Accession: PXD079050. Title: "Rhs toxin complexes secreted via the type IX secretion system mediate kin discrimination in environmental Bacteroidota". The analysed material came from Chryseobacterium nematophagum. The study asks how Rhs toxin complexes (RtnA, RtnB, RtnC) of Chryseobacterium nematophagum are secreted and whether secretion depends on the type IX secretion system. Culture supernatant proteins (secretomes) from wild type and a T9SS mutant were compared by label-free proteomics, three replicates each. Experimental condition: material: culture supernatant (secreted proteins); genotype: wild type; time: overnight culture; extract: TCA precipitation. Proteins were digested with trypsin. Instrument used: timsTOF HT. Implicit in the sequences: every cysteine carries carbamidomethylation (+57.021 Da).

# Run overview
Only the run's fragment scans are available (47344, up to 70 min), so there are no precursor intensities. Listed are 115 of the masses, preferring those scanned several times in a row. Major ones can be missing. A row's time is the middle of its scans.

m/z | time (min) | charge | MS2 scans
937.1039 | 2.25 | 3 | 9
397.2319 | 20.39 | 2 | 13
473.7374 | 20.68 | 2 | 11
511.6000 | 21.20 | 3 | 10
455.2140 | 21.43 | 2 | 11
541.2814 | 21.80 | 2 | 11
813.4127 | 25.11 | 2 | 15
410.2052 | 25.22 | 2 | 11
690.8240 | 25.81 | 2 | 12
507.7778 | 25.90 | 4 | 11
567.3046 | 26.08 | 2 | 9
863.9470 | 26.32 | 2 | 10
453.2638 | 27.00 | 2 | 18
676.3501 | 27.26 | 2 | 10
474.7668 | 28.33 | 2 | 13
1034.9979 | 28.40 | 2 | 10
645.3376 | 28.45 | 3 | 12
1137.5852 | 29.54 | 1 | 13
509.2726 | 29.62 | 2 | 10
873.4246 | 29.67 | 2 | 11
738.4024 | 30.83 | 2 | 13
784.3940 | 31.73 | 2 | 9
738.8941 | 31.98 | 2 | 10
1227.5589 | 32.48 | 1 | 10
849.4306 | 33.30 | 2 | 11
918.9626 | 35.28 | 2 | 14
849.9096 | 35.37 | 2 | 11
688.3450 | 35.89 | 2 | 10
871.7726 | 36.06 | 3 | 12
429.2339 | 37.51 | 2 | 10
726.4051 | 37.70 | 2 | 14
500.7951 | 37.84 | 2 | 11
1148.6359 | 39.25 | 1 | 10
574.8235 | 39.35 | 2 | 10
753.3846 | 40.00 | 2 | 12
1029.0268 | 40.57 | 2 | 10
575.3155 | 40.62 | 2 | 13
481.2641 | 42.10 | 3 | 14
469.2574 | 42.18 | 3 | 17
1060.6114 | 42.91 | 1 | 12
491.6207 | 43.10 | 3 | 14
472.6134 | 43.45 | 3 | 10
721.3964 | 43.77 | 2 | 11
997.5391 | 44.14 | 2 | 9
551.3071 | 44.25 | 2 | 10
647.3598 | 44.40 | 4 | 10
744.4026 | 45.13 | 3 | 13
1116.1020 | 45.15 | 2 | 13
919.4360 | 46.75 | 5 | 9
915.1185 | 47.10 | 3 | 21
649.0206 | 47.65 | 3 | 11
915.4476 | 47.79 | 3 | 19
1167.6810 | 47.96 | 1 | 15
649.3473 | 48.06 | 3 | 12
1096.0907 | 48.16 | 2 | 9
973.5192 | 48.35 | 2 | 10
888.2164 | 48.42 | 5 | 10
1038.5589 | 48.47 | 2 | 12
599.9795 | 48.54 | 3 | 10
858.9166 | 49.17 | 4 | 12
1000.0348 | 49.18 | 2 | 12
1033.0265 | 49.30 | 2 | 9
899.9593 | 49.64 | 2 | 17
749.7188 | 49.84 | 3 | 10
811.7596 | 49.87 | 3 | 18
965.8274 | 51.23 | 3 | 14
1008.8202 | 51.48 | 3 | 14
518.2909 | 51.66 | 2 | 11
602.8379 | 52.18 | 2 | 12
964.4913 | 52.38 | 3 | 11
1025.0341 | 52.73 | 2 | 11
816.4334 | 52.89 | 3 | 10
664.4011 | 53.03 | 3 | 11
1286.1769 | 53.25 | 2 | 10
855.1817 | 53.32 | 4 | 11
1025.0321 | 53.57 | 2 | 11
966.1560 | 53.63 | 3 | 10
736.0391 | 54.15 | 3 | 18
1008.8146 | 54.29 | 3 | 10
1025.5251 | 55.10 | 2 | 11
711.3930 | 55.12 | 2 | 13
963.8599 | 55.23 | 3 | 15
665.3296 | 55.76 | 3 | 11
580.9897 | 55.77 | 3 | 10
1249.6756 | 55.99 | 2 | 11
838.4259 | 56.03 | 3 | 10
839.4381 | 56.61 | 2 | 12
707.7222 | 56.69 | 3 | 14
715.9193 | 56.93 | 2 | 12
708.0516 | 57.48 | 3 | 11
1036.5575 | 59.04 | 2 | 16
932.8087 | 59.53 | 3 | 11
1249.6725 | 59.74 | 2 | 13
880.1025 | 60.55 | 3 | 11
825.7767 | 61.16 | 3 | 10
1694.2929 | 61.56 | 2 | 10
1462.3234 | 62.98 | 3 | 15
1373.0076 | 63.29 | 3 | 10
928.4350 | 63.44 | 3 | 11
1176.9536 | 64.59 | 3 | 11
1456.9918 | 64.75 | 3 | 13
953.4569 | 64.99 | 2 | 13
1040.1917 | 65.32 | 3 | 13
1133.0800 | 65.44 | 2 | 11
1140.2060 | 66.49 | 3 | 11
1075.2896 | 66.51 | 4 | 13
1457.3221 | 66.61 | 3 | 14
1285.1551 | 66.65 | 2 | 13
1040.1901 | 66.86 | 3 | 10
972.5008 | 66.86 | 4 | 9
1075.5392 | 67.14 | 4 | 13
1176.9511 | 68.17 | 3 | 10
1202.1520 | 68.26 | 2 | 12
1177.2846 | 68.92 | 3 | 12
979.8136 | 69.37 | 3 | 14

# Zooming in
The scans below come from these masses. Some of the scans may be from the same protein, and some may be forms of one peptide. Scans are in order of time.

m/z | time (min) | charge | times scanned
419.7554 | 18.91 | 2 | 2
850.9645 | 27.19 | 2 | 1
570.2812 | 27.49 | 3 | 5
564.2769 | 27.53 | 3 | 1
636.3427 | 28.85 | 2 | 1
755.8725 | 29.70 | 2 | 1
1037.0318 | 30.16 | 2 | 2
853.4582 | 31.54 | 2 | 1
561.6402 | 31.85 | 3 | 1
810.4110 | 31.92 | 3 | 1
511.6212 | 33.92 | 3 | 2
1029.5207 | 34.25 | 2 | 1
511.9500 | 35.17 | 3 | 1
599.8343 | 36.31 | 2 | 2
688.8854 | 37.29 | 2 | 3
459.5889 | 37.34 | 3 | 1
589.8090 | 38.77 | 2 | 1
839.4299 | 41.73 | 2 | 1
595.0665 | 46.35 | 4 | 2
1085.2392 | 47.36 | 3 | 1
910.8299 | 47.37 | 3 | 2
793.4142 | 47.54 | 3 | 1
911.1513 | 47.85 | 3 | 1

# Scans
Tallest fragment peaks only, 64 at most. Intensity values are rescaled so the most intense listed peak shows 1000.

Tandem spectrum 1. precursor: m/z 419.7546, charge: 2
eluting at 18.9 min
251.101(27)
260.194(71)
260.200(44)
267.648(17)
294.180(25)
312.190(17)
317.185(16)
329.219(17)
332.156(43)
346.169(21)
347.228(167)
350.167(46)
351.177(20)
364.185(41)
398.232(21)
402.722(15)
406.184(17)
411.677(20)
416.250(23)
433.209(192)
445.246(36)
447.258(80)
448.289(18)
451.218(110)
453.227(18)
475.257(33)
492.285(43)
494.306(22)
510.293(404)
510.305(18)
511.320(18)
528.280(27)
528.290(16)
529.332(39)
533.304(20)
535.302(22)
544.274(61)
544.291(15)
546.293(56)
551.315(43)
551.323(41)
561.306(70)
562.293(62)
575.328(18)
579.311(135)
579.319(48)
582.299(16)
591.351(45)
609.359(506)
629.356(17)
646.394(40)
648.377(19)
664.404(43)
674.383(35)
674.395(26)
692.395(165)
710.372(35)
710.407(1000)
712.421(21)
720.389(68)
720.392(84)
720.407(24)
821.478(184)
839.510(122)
Ion assignments: y2 = 260.194; y3 = 347.228; y4 = 510.293; y5 = 609.359; y6 = 710.407; b3 = 329.219; b4 = 492.285; b5 = 579.311; b6 = 692.395; y5-H2O = 591.351; b3-NH3 = 312.190; b4-NH3 = 475.257; b5-H2O = 561.306; b5-NH3 = 562.293; b6-H2O = 674.383; a5 = 551.315; a6 = 664.404; internal YS = 251.101; internal TVY = 364.185; internal TVYS = 451.218
Matches:
* KTVYSIK, probability 99%
Protein: Chaperone protein DnaK (dnaK, A0A3M7LBM4)

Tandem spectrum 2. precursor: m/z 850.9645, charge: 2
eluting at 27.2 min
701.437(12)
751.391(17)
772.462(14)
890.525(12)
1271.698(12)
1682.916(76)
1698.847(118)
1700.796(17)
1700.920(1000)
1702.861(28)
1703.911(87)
Ion assignments: y6 = 701.437; y7 = 772.462; y12 = 1271.698
Matches:
* QATKEAGEIAGLKVER picked at isotope +1, probability 30%
* Q[Deamidated]ATKEAGEIAGLKVER, probability 25%
Either deamidation, or the instrument picked a heavier isotope.
Protein: Chaperone protein DnaK (dnaK, A0A3M7LBM4), if the peptide is right

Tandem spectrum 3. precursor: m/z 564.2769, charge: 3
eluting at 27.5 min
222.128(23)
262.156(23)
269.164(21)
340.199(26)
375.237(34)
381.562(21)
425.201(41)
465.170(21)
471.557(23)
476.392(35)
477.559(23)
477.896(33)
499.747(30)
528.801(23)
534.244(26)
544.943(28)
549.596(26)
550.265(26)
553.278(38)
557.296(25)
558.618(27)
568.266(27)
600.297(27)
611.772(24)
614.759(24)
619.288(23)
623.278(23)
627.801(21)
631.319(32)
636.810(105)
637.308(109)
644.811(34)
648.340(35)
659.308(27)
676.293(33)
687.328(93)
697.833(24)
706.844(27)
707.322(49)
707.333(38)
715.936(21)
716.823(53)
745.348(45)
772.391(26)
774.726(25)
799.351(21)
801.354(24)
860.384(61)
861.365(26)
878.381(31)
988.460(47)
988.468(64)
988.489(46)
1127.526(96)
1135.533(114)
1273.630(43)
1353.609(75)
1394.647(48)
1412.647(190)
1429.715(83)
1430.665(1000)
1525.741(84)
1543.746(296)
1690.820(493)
Ion assignments: y2 = 262.156; y3 = 375.237; y6 = 648.340; y7 = 745.348; y8 = 860.384; y9 = 988.468; y10 = 1135.533; y10^2 = 568.266; y11^2 = 636.810; y12^2 = 687.328; y13 = 1430.665; y13^3 = 477.559; y14 = 1543.746; y14^2 = 772.391; y11-H2O^2 = 627.801; y13-H2O^2 = 706.844; y13-NH3^2 = 707.322; y14-H2O = 1525.741; b13-NH3 = 1412.647; parent = 1690.820; y13^3 isotope = 477.896; y11^2 isotope = 637.308
Matches:
* FIGTHFKDD[Dehydrated]GSEISR, probability 65%
* FIGTHFKDDGS[Dehydrated]EISR, probability 10%
* FIGTHFKDDGSE[Dehydrated]ISR, probability 5%
* FIGTHFKD[Dehydrated]DGSEISR, probability 5%
The doubt is over which residue is modified.
Protein: Chaperone protein DnaK (dnaK, A0A3M7LBM4)

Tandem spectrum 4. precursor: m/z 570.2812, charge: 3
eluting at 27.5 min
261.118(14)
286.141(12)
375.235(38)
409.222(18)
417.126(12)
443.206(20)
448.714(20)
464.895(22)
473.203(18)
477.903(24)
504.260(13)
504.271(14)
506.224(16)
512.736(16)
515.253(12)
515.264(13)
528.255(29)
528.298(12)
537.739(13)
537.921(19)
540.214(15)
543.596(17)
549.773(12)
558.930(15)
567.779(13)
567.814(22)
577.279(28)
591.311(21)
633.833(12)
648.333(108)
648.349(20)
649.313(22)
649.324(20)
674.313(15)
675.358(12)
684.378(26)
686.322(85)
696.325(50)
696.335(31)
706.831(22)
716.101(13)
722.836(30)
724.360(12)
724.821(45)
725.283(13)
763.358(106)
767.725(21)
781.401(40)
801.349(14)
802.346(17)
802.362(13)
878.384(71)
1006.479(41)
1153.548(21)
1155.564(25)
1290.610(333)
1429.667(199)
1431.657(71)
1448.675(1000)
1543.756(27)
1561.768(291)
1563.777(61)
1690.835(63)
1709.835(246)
Ion assignments: y3 = 375.235; y4 = 504.271; y5 = 591.311; y6 = 648.333; y7 = 763.358; y8 = 878.384; y9 = 1006.479; y10 = 1153.548; y10^2 = 577.279; y11 = 1290.610; y12^2 = 696.335; y13 = 1448.675; y14 = 1561.768; y13-NH3 = 1431.657; y14-H2O = 1543.756; b13-H2O = 1429.667; internal IGTH = 409.222; internal GTHF = 443.206; internal FKDD = 506.224; internal HFKD = 528.255
Matches:
* FIGTHFKDDGSEISR, probability 99%
Protein: Chaperone protein DnaK (dnaK, A0A3M7LBM4)

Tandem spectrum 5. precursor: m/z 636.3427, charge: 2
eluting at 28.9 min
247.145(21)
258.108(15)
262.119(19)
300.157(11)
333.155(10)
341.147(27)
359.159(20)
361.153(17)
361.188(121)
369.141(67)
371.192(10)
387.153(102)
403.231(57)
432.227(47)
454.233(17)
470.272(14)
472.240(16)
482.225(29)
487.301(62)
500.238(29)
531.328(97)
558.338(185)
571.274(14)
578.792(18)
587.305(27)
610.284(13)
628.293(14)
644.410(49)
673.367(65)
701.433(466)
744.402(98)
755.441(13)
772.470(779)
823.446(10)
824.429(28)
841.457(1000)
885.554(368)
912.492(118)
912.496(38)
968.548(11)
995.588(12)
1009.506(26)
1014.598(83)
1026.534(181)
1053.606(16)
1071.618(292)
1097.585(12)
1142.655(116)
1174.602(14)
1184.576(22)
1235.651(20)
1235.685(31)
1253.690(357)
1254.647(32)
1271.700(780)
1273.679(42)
Ion assignments: y3 = 403.231; y4 = 531.328; y5 = 644.410; y6 = 701.433; y7 = 772.470; y8 = 885.554; y9 = 1014.598; y10 = 1071.618; y11 = 1142.655; b3 = 258.108; b4 = 387.153; b5 = 500.238; b6 = 571.274; b7 = 628.293; b10 = 968.548; b11 = 1097.585; y7-NH3 = 755.441; y10-H2O = 1053.606; b4-H2O = 369.141; b5-H2O = 482.225; b7-H2O = 610.284; a4 = 359.159; a5 = 472.240; parent = 1271.700; internal GEI = 300.157; internal AGEI = 371.192
Matches:
* EAGEIAGLKVER, probability 90%
Protein: Chaperone protein DnaK (dnaK, A0A3M7LBM4)

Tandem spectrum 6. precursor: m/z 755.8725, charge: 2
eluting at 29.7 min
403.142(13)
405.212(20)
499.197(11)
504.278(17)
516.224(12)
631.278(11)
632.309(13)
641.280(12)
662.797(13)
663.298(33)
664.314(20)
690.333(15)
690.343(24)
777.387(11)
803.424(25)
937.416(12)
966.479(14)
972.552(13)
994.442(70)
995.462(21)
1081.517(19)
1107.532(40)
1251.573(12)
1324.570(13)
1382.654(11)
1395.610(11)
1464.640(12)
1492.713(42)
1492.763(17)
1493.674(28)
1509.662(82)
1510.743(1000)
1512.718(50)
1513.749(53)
Ion assignments: y4 = 504.278; y6 = 690.343; y7 = 803.424; y8 = 966.479; y9 = 1081.517; y12 = 1382.654; parent = 1510.743
Matches:
* KTAEDYLGQ[Deamidated]EVTR, probability 90%
Protein: Chaperone protein DnaK (dnaK, A0A3M7LBM4)

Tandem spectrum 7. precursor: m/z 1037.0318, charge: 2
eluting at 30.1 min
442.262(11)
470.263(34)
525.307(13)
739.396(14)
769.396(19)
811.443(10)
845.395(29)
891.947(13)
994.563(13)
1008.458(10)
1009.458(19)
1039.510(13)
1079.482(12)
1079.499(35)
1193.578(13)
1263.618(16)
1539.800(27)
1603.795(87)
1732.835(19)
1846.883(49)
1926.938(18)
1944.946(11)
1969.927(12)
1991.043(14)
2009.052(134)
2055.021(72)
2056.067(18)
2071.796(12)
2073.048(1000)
Ion assignments: y7 = 845.395; y8 = 1008.458; y9 = 1079.499; y11 = 1263.618; y15 = 1603.795; y16 = 1732.835; y17 = 1846.883; b4 = 470.263; b7 = 739.396; b10 = 994.563; b18 = 1926.938; y15-CH4SO = 1539.800; parent = 2073.048
Matches:
* IINEPTAAALAYGM[Oxidation]DKNHK, probability 99%
Protein: Chaperone protein DnaK (dnaK, A0A3M7LBM4)

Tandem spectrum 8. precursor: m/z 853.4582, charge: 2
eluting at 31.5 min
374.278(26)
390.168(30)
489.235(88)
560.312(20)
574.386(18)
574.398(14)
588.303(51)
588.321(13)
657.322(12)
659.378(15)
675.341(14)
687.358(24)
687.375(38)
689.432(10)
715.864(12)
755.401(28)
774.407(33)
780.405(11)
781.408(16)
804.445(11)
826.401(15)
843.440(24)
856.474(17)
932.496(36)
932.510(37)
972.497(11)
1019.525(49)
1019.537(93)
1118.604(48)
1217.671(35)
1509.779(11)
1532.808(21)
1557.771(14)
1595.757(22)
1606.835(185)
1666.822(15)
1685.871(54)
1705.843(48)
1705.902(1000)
Ion assignments: y3 = 374.278; y5 = 574.398; y6 = 689.432; y7 = 804.445; y9 = 932.510; y10 = 1019.537; y11 = 1118.604; y12 = 1217.671; y14 = 1509.779; y14^2 = 755.401; y15 = 1606.835; b4 = 489.235; b5 = 588.303; b6 = 687.375; b7 = 774.407; b15^2 = 780.405; a5 = 560.312; a6 = 659.378; parent = 1705.902; internal PYE = 390.168; internal PYEVVS = 675.341
Matches:
* VPYEVVSGAN[Deamidated]DTVKVK, probability 98%
Protein: Chaperone protein DnaK (dnaK, A0A3M7LBM4)

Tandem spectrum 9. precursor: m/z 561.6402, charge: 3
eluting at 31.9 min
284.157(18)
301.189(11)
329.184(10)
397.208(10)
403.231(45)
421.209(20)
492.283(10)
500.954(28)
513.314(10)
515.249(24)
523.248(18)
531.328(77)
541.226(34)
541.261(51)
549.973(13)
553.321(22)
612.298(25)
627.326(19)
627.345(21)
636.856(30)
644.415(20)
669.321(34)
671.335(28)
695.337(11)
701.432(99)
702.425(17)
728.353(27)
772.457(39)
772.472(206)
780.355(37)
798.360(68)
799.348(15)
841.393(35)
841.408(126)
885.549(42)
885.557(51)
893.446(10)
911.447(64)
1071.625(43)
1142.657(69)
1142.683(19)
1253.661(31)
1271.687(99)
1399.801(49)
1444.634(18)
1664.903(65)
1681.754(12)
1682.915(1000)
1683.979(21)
Against scan 5, this peptide measures about 411.23 Da heavier. The peaks in common include that scan's y3, y4, y5, y6, y7, y8, y10 and y11. Moved by the same mass: that scan's b3 to 669.321 (b7 here), b5 to 911.447 (b9 here).
Ion assignments: y3 = 403.231; y4 = 531.328; y5 = 644.415; y6 = 701.432; y7 = 772.472; y8 = 885.549; y10 = 1071.625; y11 = 1142.657; y12 = 1271.687; y13 = 1399.801; y14^3 = 500.954; b5 = 541.261; b6 = 612.298; b7 = 669.321; b8 = 798.360; b9 = 911.447; y4-H2O = 513.314; y12-H2O = 1253.661; y12-H2O^2 = 627.345; b5-H2O = 523.248; b8-H2O = 780.355; b9-H2O = 893.446; parent = 1682.915; internal ATK = 301.189; internal KEA = 329.184
Matches:
* [Gln->pyro-Glu]-QATKEAGEIAGLKVER, probability 99%
Protein: Chaperone protein DnaK (dnaK, A0A3M7LBM4)

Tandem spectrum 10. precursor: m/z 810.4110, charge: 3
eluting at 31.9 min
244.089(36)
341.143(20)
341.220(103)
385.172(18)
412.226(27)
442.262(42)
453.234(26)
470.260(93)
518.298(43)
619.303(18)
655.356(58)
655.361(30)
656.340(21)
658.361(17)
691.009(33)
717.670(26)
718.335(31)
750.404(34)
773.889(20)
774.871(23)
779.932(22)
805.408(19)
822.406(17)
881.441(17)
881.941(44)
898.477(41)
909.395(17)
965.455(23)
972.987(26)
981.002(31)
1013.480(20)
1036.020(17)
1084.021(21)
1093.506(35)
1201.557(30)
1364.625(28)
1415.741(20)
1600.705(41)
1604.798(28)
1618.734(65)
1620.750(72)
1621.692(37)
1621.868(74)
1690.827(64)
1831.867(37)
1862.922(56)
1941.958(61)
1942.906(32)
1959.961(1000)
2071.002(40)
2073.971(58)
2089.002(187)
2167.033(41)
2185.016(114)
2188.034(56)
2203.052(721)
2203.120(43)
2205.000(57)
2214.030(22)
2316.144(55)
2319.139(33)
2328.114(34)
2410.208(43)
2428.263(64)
Against scan 7, the neutral mass is about 356.16 Da heavier. The peaks in common include scan 7's b4. Moved by the same mass: that scan's y7 to 1201.557 (y10 here), y8 to 1364.625 (y11 here), y15 to 1959.961 (y18 here), y16 to 2089.002 (y19 here), y17 to 2203.052 (y20 here).
Ion assignments: y4 = 518.298; y5 = 655.356; y7 = 898.477; y10 = 1201.557; y11 = 1364.625; y12^2 = 718.335; y13^2 = 774.871; y15 = 1690.827; y16^2 = 881.441; y17 = 1862.922; y18 = 1959.961; y19 = 2089.002; y20 = 2203.052; y21 = 2316.144; b3 = 341.220; b4 = 470.260; y18-H2O = 1941.958; y18-NH3 = 1942.906; y19-H2O = 2071.002; y19-H2O^2 = 1036.020; y20-H2O = 2185.016; y20-NH3^2 = 1093.506; b4-NH3 = 453.234
Matches:
* IINEPTAAALAYGMDKN[Deamidated]HKDQK, probability 85%
* IINEPTAAALAYGMDKNHKDQ[Deamidated]K, probability 10%
The doubt is over which residue is modified.
Protein: Chaperone protein DnaK (dnaK, A0A3M7LBM4)

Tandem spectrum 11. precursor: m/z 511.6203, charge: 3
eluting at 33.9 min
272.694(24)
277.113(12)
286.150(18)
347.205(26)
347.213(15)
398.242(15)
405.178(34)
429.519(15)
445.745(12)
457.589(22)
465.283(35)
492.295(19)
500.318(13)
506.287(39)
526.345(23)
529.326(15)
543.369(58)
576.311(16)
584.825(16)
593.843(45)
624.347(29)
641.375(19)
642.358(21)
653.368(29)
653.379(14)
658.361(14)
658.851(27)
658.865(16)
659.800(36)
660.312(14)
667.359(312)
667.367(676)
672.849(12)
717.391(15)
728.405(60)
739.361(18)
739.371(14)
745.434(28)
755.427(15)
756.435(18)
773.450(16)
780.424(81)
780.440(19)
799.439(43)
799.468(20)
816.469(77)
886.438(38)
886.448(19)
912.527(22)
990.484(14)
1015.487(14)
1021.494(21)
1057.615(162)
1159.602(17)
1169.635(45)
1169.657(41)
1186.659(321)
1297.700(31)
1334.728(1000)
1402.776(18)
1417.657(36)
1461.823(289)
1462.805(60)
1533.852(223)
Ion assignments: y4 = 543.369; y6 = 745.434; y7 = 816.469; y8^2 = 465.283; y9 = 1057.615; y10 = 1186.659; y11^2 = 667.367; y12 = 1461.823; b3 = 347.205; b6 = 717.391; b9 = 990.484; y4-NH3 = 526.345; y5-NH3 = 641.375; y6-NH3 = 728.405; y7-NH3 = 799.439; y8-NH3 = 912.527; y10-NH3 = 1169.635; y10-H2O^2 = 584.825; y11-H2O^2 = 658.361; y11-NH3^2 = 658.851; internal FEQ = 405.178; y11-H2O^2 isotope = 658.865
Matches:
* AKFEQLASDLVRR, probability 99%
Protein: Chaperone protein DnaK (dnaK, A0A3M7LBM4)

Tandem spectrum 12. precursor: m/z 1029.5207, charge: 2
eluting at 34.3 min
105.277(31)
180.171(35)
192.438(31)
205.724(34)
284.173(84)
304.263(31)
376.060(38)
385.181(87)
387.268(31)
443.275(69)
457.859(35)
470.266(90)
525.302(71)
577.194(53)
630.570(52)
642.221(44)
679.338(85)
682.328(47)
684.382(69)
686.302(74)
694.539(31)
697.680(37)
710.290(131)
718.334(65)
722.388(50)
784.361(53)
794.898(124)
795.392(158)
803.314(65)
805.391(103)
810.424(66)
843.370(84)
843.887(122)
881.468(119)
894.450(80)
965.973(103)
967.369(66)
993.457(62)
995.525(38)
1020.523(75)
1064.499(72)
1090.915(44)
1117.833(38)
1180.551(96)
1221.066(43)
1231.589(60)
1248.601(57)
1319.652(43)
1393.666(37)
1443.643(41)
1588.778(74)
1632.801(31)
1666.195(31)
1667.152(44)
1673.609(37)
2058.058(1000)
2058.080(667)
Relative to scan 10, the neutral mass is about 371.18 Da lighter. The peaks in common include that scan's b4. Shifted by that mass: scan 10's y5 to 284.173 (y2 here), y11 to 993.457 (y8 here), y15 to 1319.652 (y12 here), y18 to 1588.778 (y15 here).
Ion assignments: y2 = 284.173; y8 = 993.457; y9 = 1064.499; y11 = 1248.601; y12 = 1319.652; y15 = 1588.778; y15^2 = 794.898; b4 = 470.266; b8 = 810.424; b9 = 881.468; y11-NH3 = 1231.589; parent-H2O^2 = 1020.523
Matches:
* IINEPTAAALAYGMDKN[Deamidated]HK, probability 75%
Protein: Chaperone protein DnaK (dnaK, A0A3M7LBM4), if the peptide is right

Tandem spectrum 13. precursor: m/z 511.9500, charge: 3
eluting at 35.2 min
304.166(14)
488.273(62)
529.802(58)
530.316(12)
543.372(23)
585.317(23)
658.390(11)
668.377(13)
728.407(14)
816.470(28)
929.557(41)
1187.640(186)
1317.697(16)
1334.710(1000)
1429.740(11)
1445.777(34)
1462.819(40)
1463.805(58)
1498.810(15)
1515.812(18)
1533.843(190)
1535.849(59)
Compared with scan 11, this peptide measures about 0.99 Da heavier. The peaks in common include that scan's y4 and y7. Shifted by that mass: scan 11's y10 to 1187.640, y12 to 1462.819.
Ion assignments: y4 = 543.372; y7 = 816.470; y8 = 929.557; y9^2 = 529.802; y10 = 1187.640; y11 = 1334.710; y12 = 1462.819; y12^3 = 488.273; y6-NH3 = 728.407; y10-H2O^2 = 585.317; y11-NH3 = 1317.697; y12-NH3 = 1445.777; parent = 1533.843
Matches:
* AKFEQ[Deamidated]LASDLVRR, probability 99%
Protein: Chaperone protein DnaK (dnaK, A0A3M7LBM4)

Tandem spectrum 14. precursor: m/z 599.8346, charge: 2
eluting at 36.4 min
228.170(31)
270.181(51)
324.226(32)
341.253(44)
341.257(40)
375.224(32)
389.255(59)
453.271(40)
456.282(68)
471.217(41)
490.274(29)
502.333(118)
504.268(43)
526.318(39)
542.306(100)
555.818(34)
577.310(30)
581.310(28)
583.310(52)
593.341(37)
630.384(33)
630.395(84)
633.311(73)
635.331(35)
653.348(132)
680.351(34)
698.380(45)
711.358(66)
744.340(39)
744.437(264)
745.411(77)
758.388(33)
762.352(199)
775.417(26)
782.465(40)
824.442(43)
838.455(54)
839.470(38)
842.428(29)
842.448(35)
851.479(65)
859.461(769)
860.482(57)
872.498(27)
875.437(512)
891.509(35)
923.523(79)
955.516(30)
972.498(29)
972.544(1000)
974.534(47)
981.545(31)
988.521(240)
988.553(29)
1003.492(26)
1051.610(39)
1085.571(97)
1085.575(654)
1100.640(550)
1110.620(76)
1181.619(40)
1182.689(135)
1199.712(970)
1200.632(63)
Ion assignments: y3 = 375.224; y4 = 504.268; y5 = 633.311; y6 = 762.352; y7 = 875.437; y8 = 988.521; y9 = 1085.571; b3 = 324.226; b7 = 824.442; y6-H2O = 744.340
Matches:
* IPIIQ[Deamidated]EEVEK, probability 99%
Protein: Chaperone protein DnaK (dnaK, A0A3M7LBM4)

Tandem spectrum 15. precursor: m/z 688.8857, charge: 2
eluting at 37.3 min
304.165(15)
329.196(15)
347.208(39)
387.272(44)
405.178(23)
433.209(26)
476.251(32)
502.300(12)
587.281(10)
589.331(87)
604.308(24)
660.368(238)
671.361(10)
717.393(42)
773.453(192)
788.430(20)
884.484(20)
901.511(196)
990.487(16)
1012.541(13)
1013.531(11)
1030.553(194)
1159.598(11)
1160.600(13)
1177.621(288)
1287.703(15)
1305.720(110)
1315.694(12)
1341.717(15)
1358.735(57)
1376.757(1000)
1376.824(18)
Against scan 11, this peptide measures about 156.08 Da lighter. Shared peaks include scan 11's b3, b6 and b9. Shifted by that mass: that scan's y10 to 1030.553 (y9 here), y12 to 1305.720 (y11 here).
Ion assignments: y3 = 387.272; y4 = 502.300; y5 = 589.331; y6 = 660.368; y7 = 773.453; y8 = 901.511; y9 = 1030.553; y10 = 1177.621; y11 = 1305.720; b3 = 347.208; b4 = 476.251; b5 = 604.308; b6 = 717.393; b7 = 788.430; b9 = 990.487; y8-NH3 = 884.484; y9-H2O = 1012.541; y9-NH3 = 1013.531; y10-NH3 = 1160.600; y11-H2O = 1287.703; b3-H2O = 329.196; b5-NH3 = 587.281; parent = 1376.757; internal FEQ = 405.178
Matches:
* AKFEQLASDLVR, probability 99%
Protein: Chaperone protein DnaK (dnaK, A0A3M7LBM4)

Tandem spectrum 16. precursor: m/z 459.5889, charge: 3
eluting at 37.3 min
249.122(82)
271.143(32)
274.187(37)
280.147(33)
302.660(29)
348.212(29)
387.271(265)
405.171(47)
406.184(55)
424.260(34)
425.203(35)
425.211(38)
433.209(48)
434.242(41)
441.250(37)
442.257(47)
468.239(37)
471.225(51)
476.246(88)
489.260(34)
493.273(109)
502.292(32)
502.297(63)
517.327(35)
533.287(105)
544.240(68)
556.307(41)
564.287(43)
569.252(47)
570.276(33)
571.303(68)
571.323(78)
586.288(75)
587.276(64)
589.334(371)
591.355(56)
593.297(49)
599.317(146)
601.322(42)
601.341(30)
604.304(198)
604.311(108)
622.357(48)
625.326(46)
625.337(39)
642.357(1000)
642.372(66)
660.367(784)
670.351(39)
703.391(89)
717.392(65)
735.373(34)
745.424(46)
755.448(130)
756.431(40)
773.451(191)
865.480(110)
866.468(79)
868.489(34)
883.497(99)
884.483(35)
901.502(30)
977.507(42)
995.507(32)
Same neutral mass as scan 15, in a different charge state and at about the same time. Shared peaks include that scan's b5, b6, y3, y4, y5, y6, y7 and y8.
Ion assignments: y2 = 274.187; y3 = 387.271; y4 = 502.297; y5 = 589.334; y6 = 660.367; y7 = 773.451; y8 = 901.502; b4 = 476.246; b5 = 604.311; b5^2 = 302.660; b6 = 717.392; y5-H2O = 571.323; y6-H2O = 642.357; y7-NH3 = 756.431; y8-H2O = 883.497; y8-NH3 = 884.483; y8-H2O^2 = 442.257; b5-NH3 = 587.276
Matches:
* AKFEQLASDLVR, probability 99%
Protein: Chaperone protein DnaK (dnaK, A0A3M7LBM4)

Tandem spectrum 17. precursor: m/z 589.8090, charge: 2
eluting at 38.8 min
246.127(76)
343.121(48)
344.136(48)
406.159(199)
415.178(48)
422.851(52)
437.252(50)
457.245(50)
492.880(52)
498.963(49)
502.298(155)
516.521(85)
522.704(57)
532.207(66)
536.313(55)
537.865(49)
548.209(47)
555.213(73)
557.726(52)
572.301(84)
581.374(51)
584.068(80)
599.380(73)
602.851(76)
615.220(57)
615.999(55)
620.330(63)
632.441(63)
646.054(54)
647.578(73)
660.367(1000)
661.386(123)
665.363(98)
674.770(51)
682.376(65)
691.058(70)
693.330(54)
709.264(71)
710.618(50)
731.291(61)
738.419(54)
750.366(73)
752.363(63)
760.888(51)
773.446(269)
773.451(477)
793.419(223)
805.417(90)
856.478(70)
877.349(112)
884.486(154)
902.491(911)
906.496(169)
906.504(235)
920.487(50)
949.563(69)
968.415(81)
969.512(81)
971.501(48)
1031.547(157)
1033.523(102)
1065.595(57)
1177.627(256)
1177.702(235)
Against scan 16, this peptide measures about 198.14 Da lighter. Recurring here: that scan's y4, y6 and y7. Shifted by that mass: that scan's b5 to 406.159 (b3 here).
Ion assignments: y4 = 502.298; y6 = 660.367; y7 = 773.451; y8 = 902.491; y9 = 1031.547; b3 = 406.159; y5-NH3 = 572.301; y8-H2O = 884.486
Matches:
* FEQ[Deamidated]LASDLVR, probability 99%
Protein: Chaperone protein DnaK (dnaK, A0A3M7LBM4)

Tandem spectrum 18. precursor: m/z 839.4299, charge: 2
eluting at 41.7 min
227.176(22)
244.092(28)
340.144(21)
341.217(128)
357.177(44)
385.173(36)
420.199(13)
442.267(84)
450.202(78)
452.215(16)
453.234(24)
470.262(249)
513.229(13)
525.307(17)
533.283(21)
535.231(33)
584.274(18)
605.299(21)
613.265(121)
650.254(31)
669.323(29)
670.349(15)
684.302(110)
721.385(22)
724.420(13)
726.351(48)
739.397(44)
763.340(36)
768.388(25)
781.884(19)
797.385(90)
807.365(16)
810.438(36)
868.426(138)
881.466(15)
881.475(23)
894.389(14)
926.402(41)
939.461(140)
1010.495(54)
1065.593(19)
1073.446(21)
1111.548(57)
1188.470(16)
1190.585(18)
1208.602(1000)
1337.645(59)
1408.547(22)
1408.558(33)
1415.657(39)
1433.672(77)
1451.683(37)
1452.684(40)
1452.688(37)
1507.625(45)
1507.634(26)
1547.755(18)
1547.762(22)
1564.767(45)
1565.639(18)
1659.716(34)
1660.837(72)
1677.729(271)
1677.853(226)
Against scan 7, this peptide measures about 395.20 Da lighter. The peaks in common include that scan's b4 and b7. Moved by the same mass: scan 7's y7 to 450.202 (y4 here), y8 to 613.265 (y5 here), y9 to 684.302 (y6 here), y11 to 868.426 (y8 here), y15 to 1208.602 (y12 here).
Ion assignments: y4 = 450.202; y5 = 613.265; y6 = 684.302; y7 = 797.385; y8 = 868.426; y9 = 939.461; y10 = 1010.495; y11 = 1111.548; y12 = 1208.602; y13 = 1337.645; y13^2 = 669.323; y14 = 1451.683; y14^2 = 726.351; y15 = 1564.767; b2 = 227.176; b3 = 341.217; b4 = 470.262; b7 = 739.397; b8 = 810.438; b9 = 881.475; b11 = 1065.593; y12-H2O = 1190.585; y14-H2O = 1433.672; y15-NH3 = 1547.755; b4-NH3 = 453.234; b7-H2O = 721.385; a4 = 442.267; parent = 1677.853; internal NE = 244.092; internal INE = 357.177; internal PTAAAL = 525.307; y14 isotope = 1452.684; y14 isotope = 1452.688
Matches:
* IINEPTAAALAYGMDK, probability 99%
Protein: Chaperone protein DnaK (dnaK, A0A3M7LBM4)
Likely also present: LGVGYDM[Oxidation]YLDDMNR (2+, m/z 839.36): y4 = 535.231; y5 = 650.254; y6 = 763.340; y7 = 926.402; y8 = 1073.446; y9 = 1188.470; y11 = 1408.547; y12 = 1507.625

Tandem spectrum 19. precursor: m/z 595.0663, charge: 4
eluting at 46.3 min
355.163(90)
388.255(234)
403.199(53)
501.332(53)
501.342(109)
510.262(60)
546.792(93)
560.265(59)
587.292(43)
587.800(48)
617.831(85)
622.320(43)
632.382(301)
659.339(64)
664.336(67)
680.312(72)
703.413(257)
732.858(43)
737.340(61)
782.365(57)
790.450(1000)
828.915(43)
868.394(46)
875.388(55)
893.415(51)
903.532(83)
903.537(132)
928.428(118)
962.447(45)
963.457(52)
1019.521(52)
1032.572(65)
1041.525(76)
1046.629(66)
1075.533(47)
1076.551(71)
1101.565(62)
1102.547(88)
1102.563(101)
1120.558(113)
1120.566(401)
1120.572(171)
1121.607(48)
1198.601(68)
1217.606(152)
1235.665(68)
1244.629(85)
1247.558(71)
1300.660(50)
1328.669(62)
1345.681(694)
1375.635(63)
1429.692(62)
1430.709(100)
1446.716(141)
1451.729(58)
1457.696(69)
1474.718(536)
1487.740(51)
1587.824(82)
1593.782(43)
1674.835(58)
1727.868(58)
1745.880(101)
Ion assignments: y3 = 388.255; y4 = 501.342; y5 = 632.382; y6 = 703.413; y7 = 790.450; y8 = 903.532; y9 = 1032.572; y18^2 = 1075.533; b8 = 1019.521; b8^2 = 510.262; b9 = 1120.566; b10 = 1217.606; b11 = 1345.681; b12 = 1474.718; b13 = 1587.824; b14 = 1674.835; b15 = 1745.880; b9-H2O = 1102.547; b11-NH3 = 1328.669; b11-H2O^2 = 664.336; b12-NH3 = 1457.696; b14-H2O^2 = 828.915; b15-H2O = 1727.868; a12 = 1446.716; internal PQE = 355.163; internal ISAM = 403.199
Matches:
* VKIDDREYTPQEISAMILQK, probability 99%
Protein: Chaperone protein DnaK (dnaK, A0A3M7LBM4)

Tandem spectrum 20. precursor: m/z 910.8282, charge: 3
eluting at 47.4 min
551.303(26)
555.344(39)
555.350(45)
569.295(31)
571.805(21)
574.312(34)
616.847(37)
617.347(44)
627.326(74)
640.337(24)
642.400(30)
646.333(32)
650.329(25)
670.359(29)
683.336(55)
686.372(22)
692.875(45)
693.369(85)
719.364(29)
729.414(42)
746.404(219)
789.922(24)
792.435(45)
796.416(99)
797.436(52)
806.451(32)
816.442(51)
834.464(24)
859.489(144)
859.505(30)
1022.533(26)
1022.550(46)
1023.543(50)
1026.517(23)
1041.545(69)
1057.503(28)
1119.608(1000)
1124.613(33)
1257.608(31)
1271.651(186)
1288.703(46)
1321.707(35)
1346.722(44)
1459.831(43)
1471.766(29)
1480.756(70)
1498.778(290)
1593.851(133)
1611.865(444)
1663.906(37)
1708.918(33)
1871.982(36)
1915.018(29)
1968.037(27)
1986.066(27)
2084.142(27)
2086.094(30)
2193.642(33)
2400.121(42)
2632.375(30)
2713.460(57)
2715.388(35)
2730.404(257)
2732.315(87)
Ion assignments: y6 = 574.312; y8 = 746.404; y9 = 859.489; y10 = 1022.550; y11 = 1119.608; y12^2 = 616.847; y13 = 1346.722; y14 = 1459.831; y18 = 1915.018; b5 = 555.350; b7 = 729.414; b8 = 816.442; b10 = 1041.545; b11^2 = 571.805; b12 = 1271.651; b13^2 = 692.875; b14 = 1498.778; b15 = 1611.865; b16 = 1708.918; b17 = 1871.982; b19 = 2086.094; y11-H2O^2 = 551.303; y25-NH3^2 = 1321.707; b10-H2O = 1023.543; b11-H2O = 1124.613; b12-H2O^2 = 627.326; b14-H2O = 1480.756; b15-H2O = 1593.851; b15-H2O^2 = 797.436; b18-NH3 = 1968.037; internal PQTEI = 569.295; internal PQTEIN = 683.336; y12^2 isotope = 617.347
Matches:
* AKIELSSSPQTEINLPYITATATGPK, probability 99%
Protein: Chaperone protein DnaK (dnaK, A0A3M7LBM4)

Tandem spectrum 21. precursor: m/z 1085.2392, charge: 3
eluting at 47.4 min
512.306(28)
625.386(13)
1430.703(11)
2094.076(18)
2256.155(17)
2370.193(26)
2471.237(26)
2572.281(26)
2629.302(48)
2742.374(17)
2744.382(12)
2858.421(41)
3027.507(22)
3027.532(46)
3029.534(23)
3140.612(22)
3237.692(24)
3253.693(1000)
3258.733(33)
Ion assignments: y21 = 2256.155; y23 = 2471.237; y24 = 2572.281; y25 = 2629.302; y26 = 2742.374; y29 = 3027.532; y30 = 3140.612; b5 = 512.306; b6 = 625.386; b23 = 2370.193; parent = 3253.693
Matches:
* IIGIDLGTTNSCVAVMEGKDPVVIPNAEGKR, probability 90%
Protein: Chaperone protein DnaK (dnaK, A0A3M7LBM4)

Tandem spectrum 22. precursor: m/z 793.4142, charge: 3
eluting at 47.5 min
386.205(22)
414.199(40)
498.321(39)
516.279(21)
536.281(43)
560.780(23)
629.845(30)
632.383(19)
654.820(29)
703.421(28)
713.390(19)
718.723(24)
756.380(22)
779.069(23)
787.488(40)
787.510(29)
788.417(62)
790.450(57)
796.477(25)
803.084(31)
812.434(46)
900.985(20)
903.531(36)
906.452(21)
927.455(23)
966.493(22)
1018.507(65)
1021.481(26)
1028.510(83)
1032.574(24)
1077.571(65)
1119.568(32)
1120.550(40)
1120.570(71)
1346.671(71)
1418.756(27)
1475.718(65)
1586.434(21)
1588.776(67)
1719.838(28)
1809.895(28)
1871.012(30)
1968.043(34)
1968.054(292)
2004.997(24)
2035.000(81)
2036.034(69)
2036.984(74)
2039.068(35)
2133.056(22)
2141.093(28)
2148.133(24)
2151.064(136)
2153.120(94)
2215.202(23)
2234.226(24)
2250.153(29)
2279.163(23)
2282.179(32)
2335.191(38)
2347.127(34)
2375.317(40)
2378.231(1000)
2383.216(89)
Against scan 19, the neutral mass is about 0.98 Da heavier. Recurring here: scan 19's b9, y5, y6, y7, y8 and y9. Shifted by that mass: that scan's b11 to 1346.671, b12 to 1475.718, b13 to 1588.776.
Ion assignments: y5 = 632.383; y6 = 703.421; y7 = 790.450; y8 = 903.531; y9 = 1032.574; y11^2 = 629.845; y18 = 2151.064; y19 = 2279.163; b9 = 1120.570; b9^2 = 560.780; b11 = 1346.671; b12 = 1475.718; b13 = 1588.776; y18-H2O = 2133.056; parent = 2378.231
Matches:
* VKIDDREYTPQ[Deamidated]EISAMILQK, probability 85%
Protein: Chaperone protein DnaK (dnaK, A0A3M7LBM4)

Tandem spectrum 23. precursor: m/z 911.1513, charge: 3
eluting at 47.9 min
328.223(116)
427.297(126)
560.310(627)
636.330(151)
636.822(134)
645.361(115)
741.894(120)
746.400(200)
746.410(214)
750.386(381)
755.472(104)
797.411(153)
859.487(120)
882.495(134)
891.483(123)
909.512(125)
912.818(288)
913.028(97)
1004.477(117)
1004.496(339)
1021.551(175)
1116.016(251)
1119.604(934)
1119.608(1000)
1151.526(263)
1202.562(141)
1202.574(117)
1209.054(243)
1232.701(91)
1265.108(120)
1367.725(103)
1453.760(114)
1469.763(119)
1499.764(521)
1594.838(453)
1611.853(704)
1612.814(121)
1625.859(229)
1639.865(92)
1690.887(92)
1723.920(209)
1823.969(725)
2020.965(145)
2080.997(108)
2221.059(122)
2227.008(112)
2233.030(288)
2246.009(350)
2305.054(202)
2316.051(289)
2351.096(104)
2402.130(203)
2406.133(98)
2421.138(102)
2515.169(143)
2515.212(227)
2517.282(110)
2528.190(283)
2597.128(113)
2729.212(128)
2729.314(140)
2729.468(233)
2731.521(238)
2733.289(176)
Against scan 20, this peptide measures about 0.97 Da heavier. Recurring here: that scan's y8, y9 and y11. Shifted by that mass: that scan's b14 to 1499.764, b15 to 1612.814.
Ion assignments: y7 = 645.361; y8 = 746.400; y9 = 859.487; y11 = 1119.604; y11^2 = 560.310; y12 = 1232.701; y16 = 1690.887; b12^2 = 636.330; b14 = 1499.764; b14^2 = 750.386; b15 = 1612.814; b13-NH3 = 1367.725; b15-H2O = 1594.838
Matches:
* AKIELSSSPQTEIN[Deamidated]LPYITATATGPK, probability 75%
* AKIELSSSPQ[Deamidated]TEINLPYITATATGPK, probability 10%
The doubt is over which residue is modified.
Protein: Chaperone protein DnaK (dnaK, A0A3M7LBM4)

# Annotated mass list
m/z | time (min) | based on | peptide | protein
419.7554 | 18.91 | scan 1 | KTVYSIK | dnaK
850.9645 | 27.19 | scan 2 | QATKEAGEIAGLKVER picked at isotope +1 (only a guess) | dnaK, if the peptide is right
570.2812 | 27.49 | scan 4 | FIGTHFKDDGSEISR | dnaK
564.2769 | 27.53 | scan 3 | FIGTHFKDD[Dehydrated]GSEISR (site uncertain) | dnaK
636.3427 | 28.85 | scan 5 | EAGEIAGLKVER | dnaK
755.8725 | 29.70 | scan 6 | KTAEDYLGQ[Deamidated]EVTR | dnaK
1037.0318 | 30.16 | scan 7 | IINEPTAAALAYGM[Oxidation]DKNHK | dnaK
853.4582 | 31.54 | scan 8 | VPYEVVSGAN[Deamidated]DTVKVK | dnaK
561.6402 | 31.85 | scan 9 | [Gln->pyro-Glu]-QATKEAGEIAGLKVER | dnaK
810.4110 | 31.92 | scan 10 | IINEPTAAALAYGMDKN[Deamidated]HKDQK (site uncertain) | dnaK
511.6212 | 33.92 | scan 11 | AKFEQLASDLVRR | dnaK
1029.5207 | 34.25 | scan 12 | IINEPTAAALAYGMDKN[Deamidated]HK (uncertain) | dnaK, if the peptide is right
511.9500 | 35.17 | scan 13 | AKFEQ[Deamidated]LASDLVRR | dnaK
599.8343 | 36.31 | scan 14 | IPIIQ[Deamidated]EEVEK | dnaK
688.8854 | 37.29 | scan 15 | AKFEQLASDLVR | dnaK
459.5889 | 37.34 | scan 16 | AKFEQLASDLVR | dnaK
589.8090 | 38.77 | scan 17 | FEQ[Deamidated]LASDLVR | dnaK
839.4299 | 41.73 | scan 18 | IINEPTAAALAYGMDK | dnaK
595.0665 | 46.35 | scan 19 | VKIDDREYTPQEISAMILQK | dnaK
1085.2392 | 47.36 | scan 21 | IIGIDLGTTNSCVAVMEGKDPVVIPNAEGKR | dnaK
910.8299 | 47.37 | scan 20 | AKIELSSSPQTEINLPYITATATGPK | dnaK
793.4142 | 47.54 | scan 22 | VKIDDREYTPQ[Deamidated]EISAMILQK | dnaK
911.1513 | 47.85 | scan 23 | AKIELSSSPQTEIN[Deamidated]LPYITATATGPK (site uncertain) | dnaK

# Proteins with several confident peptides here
- Scans 1, 3, 4, 5, 6, 7, 8, 9, 10, 11, 13, 14, 15, 16, 17, 18, 19, 20, 21, 22 and 23: 16 peptides of Chaperone protein DnaK (dnaK, A0A3M7LBM4). These scans cover residues 4-34, 64-70, 72-120, 123-135, 150-187, 263-288, 297-309 and 340-349 of its 630 residues. Scans 2 and 12 may belong here too.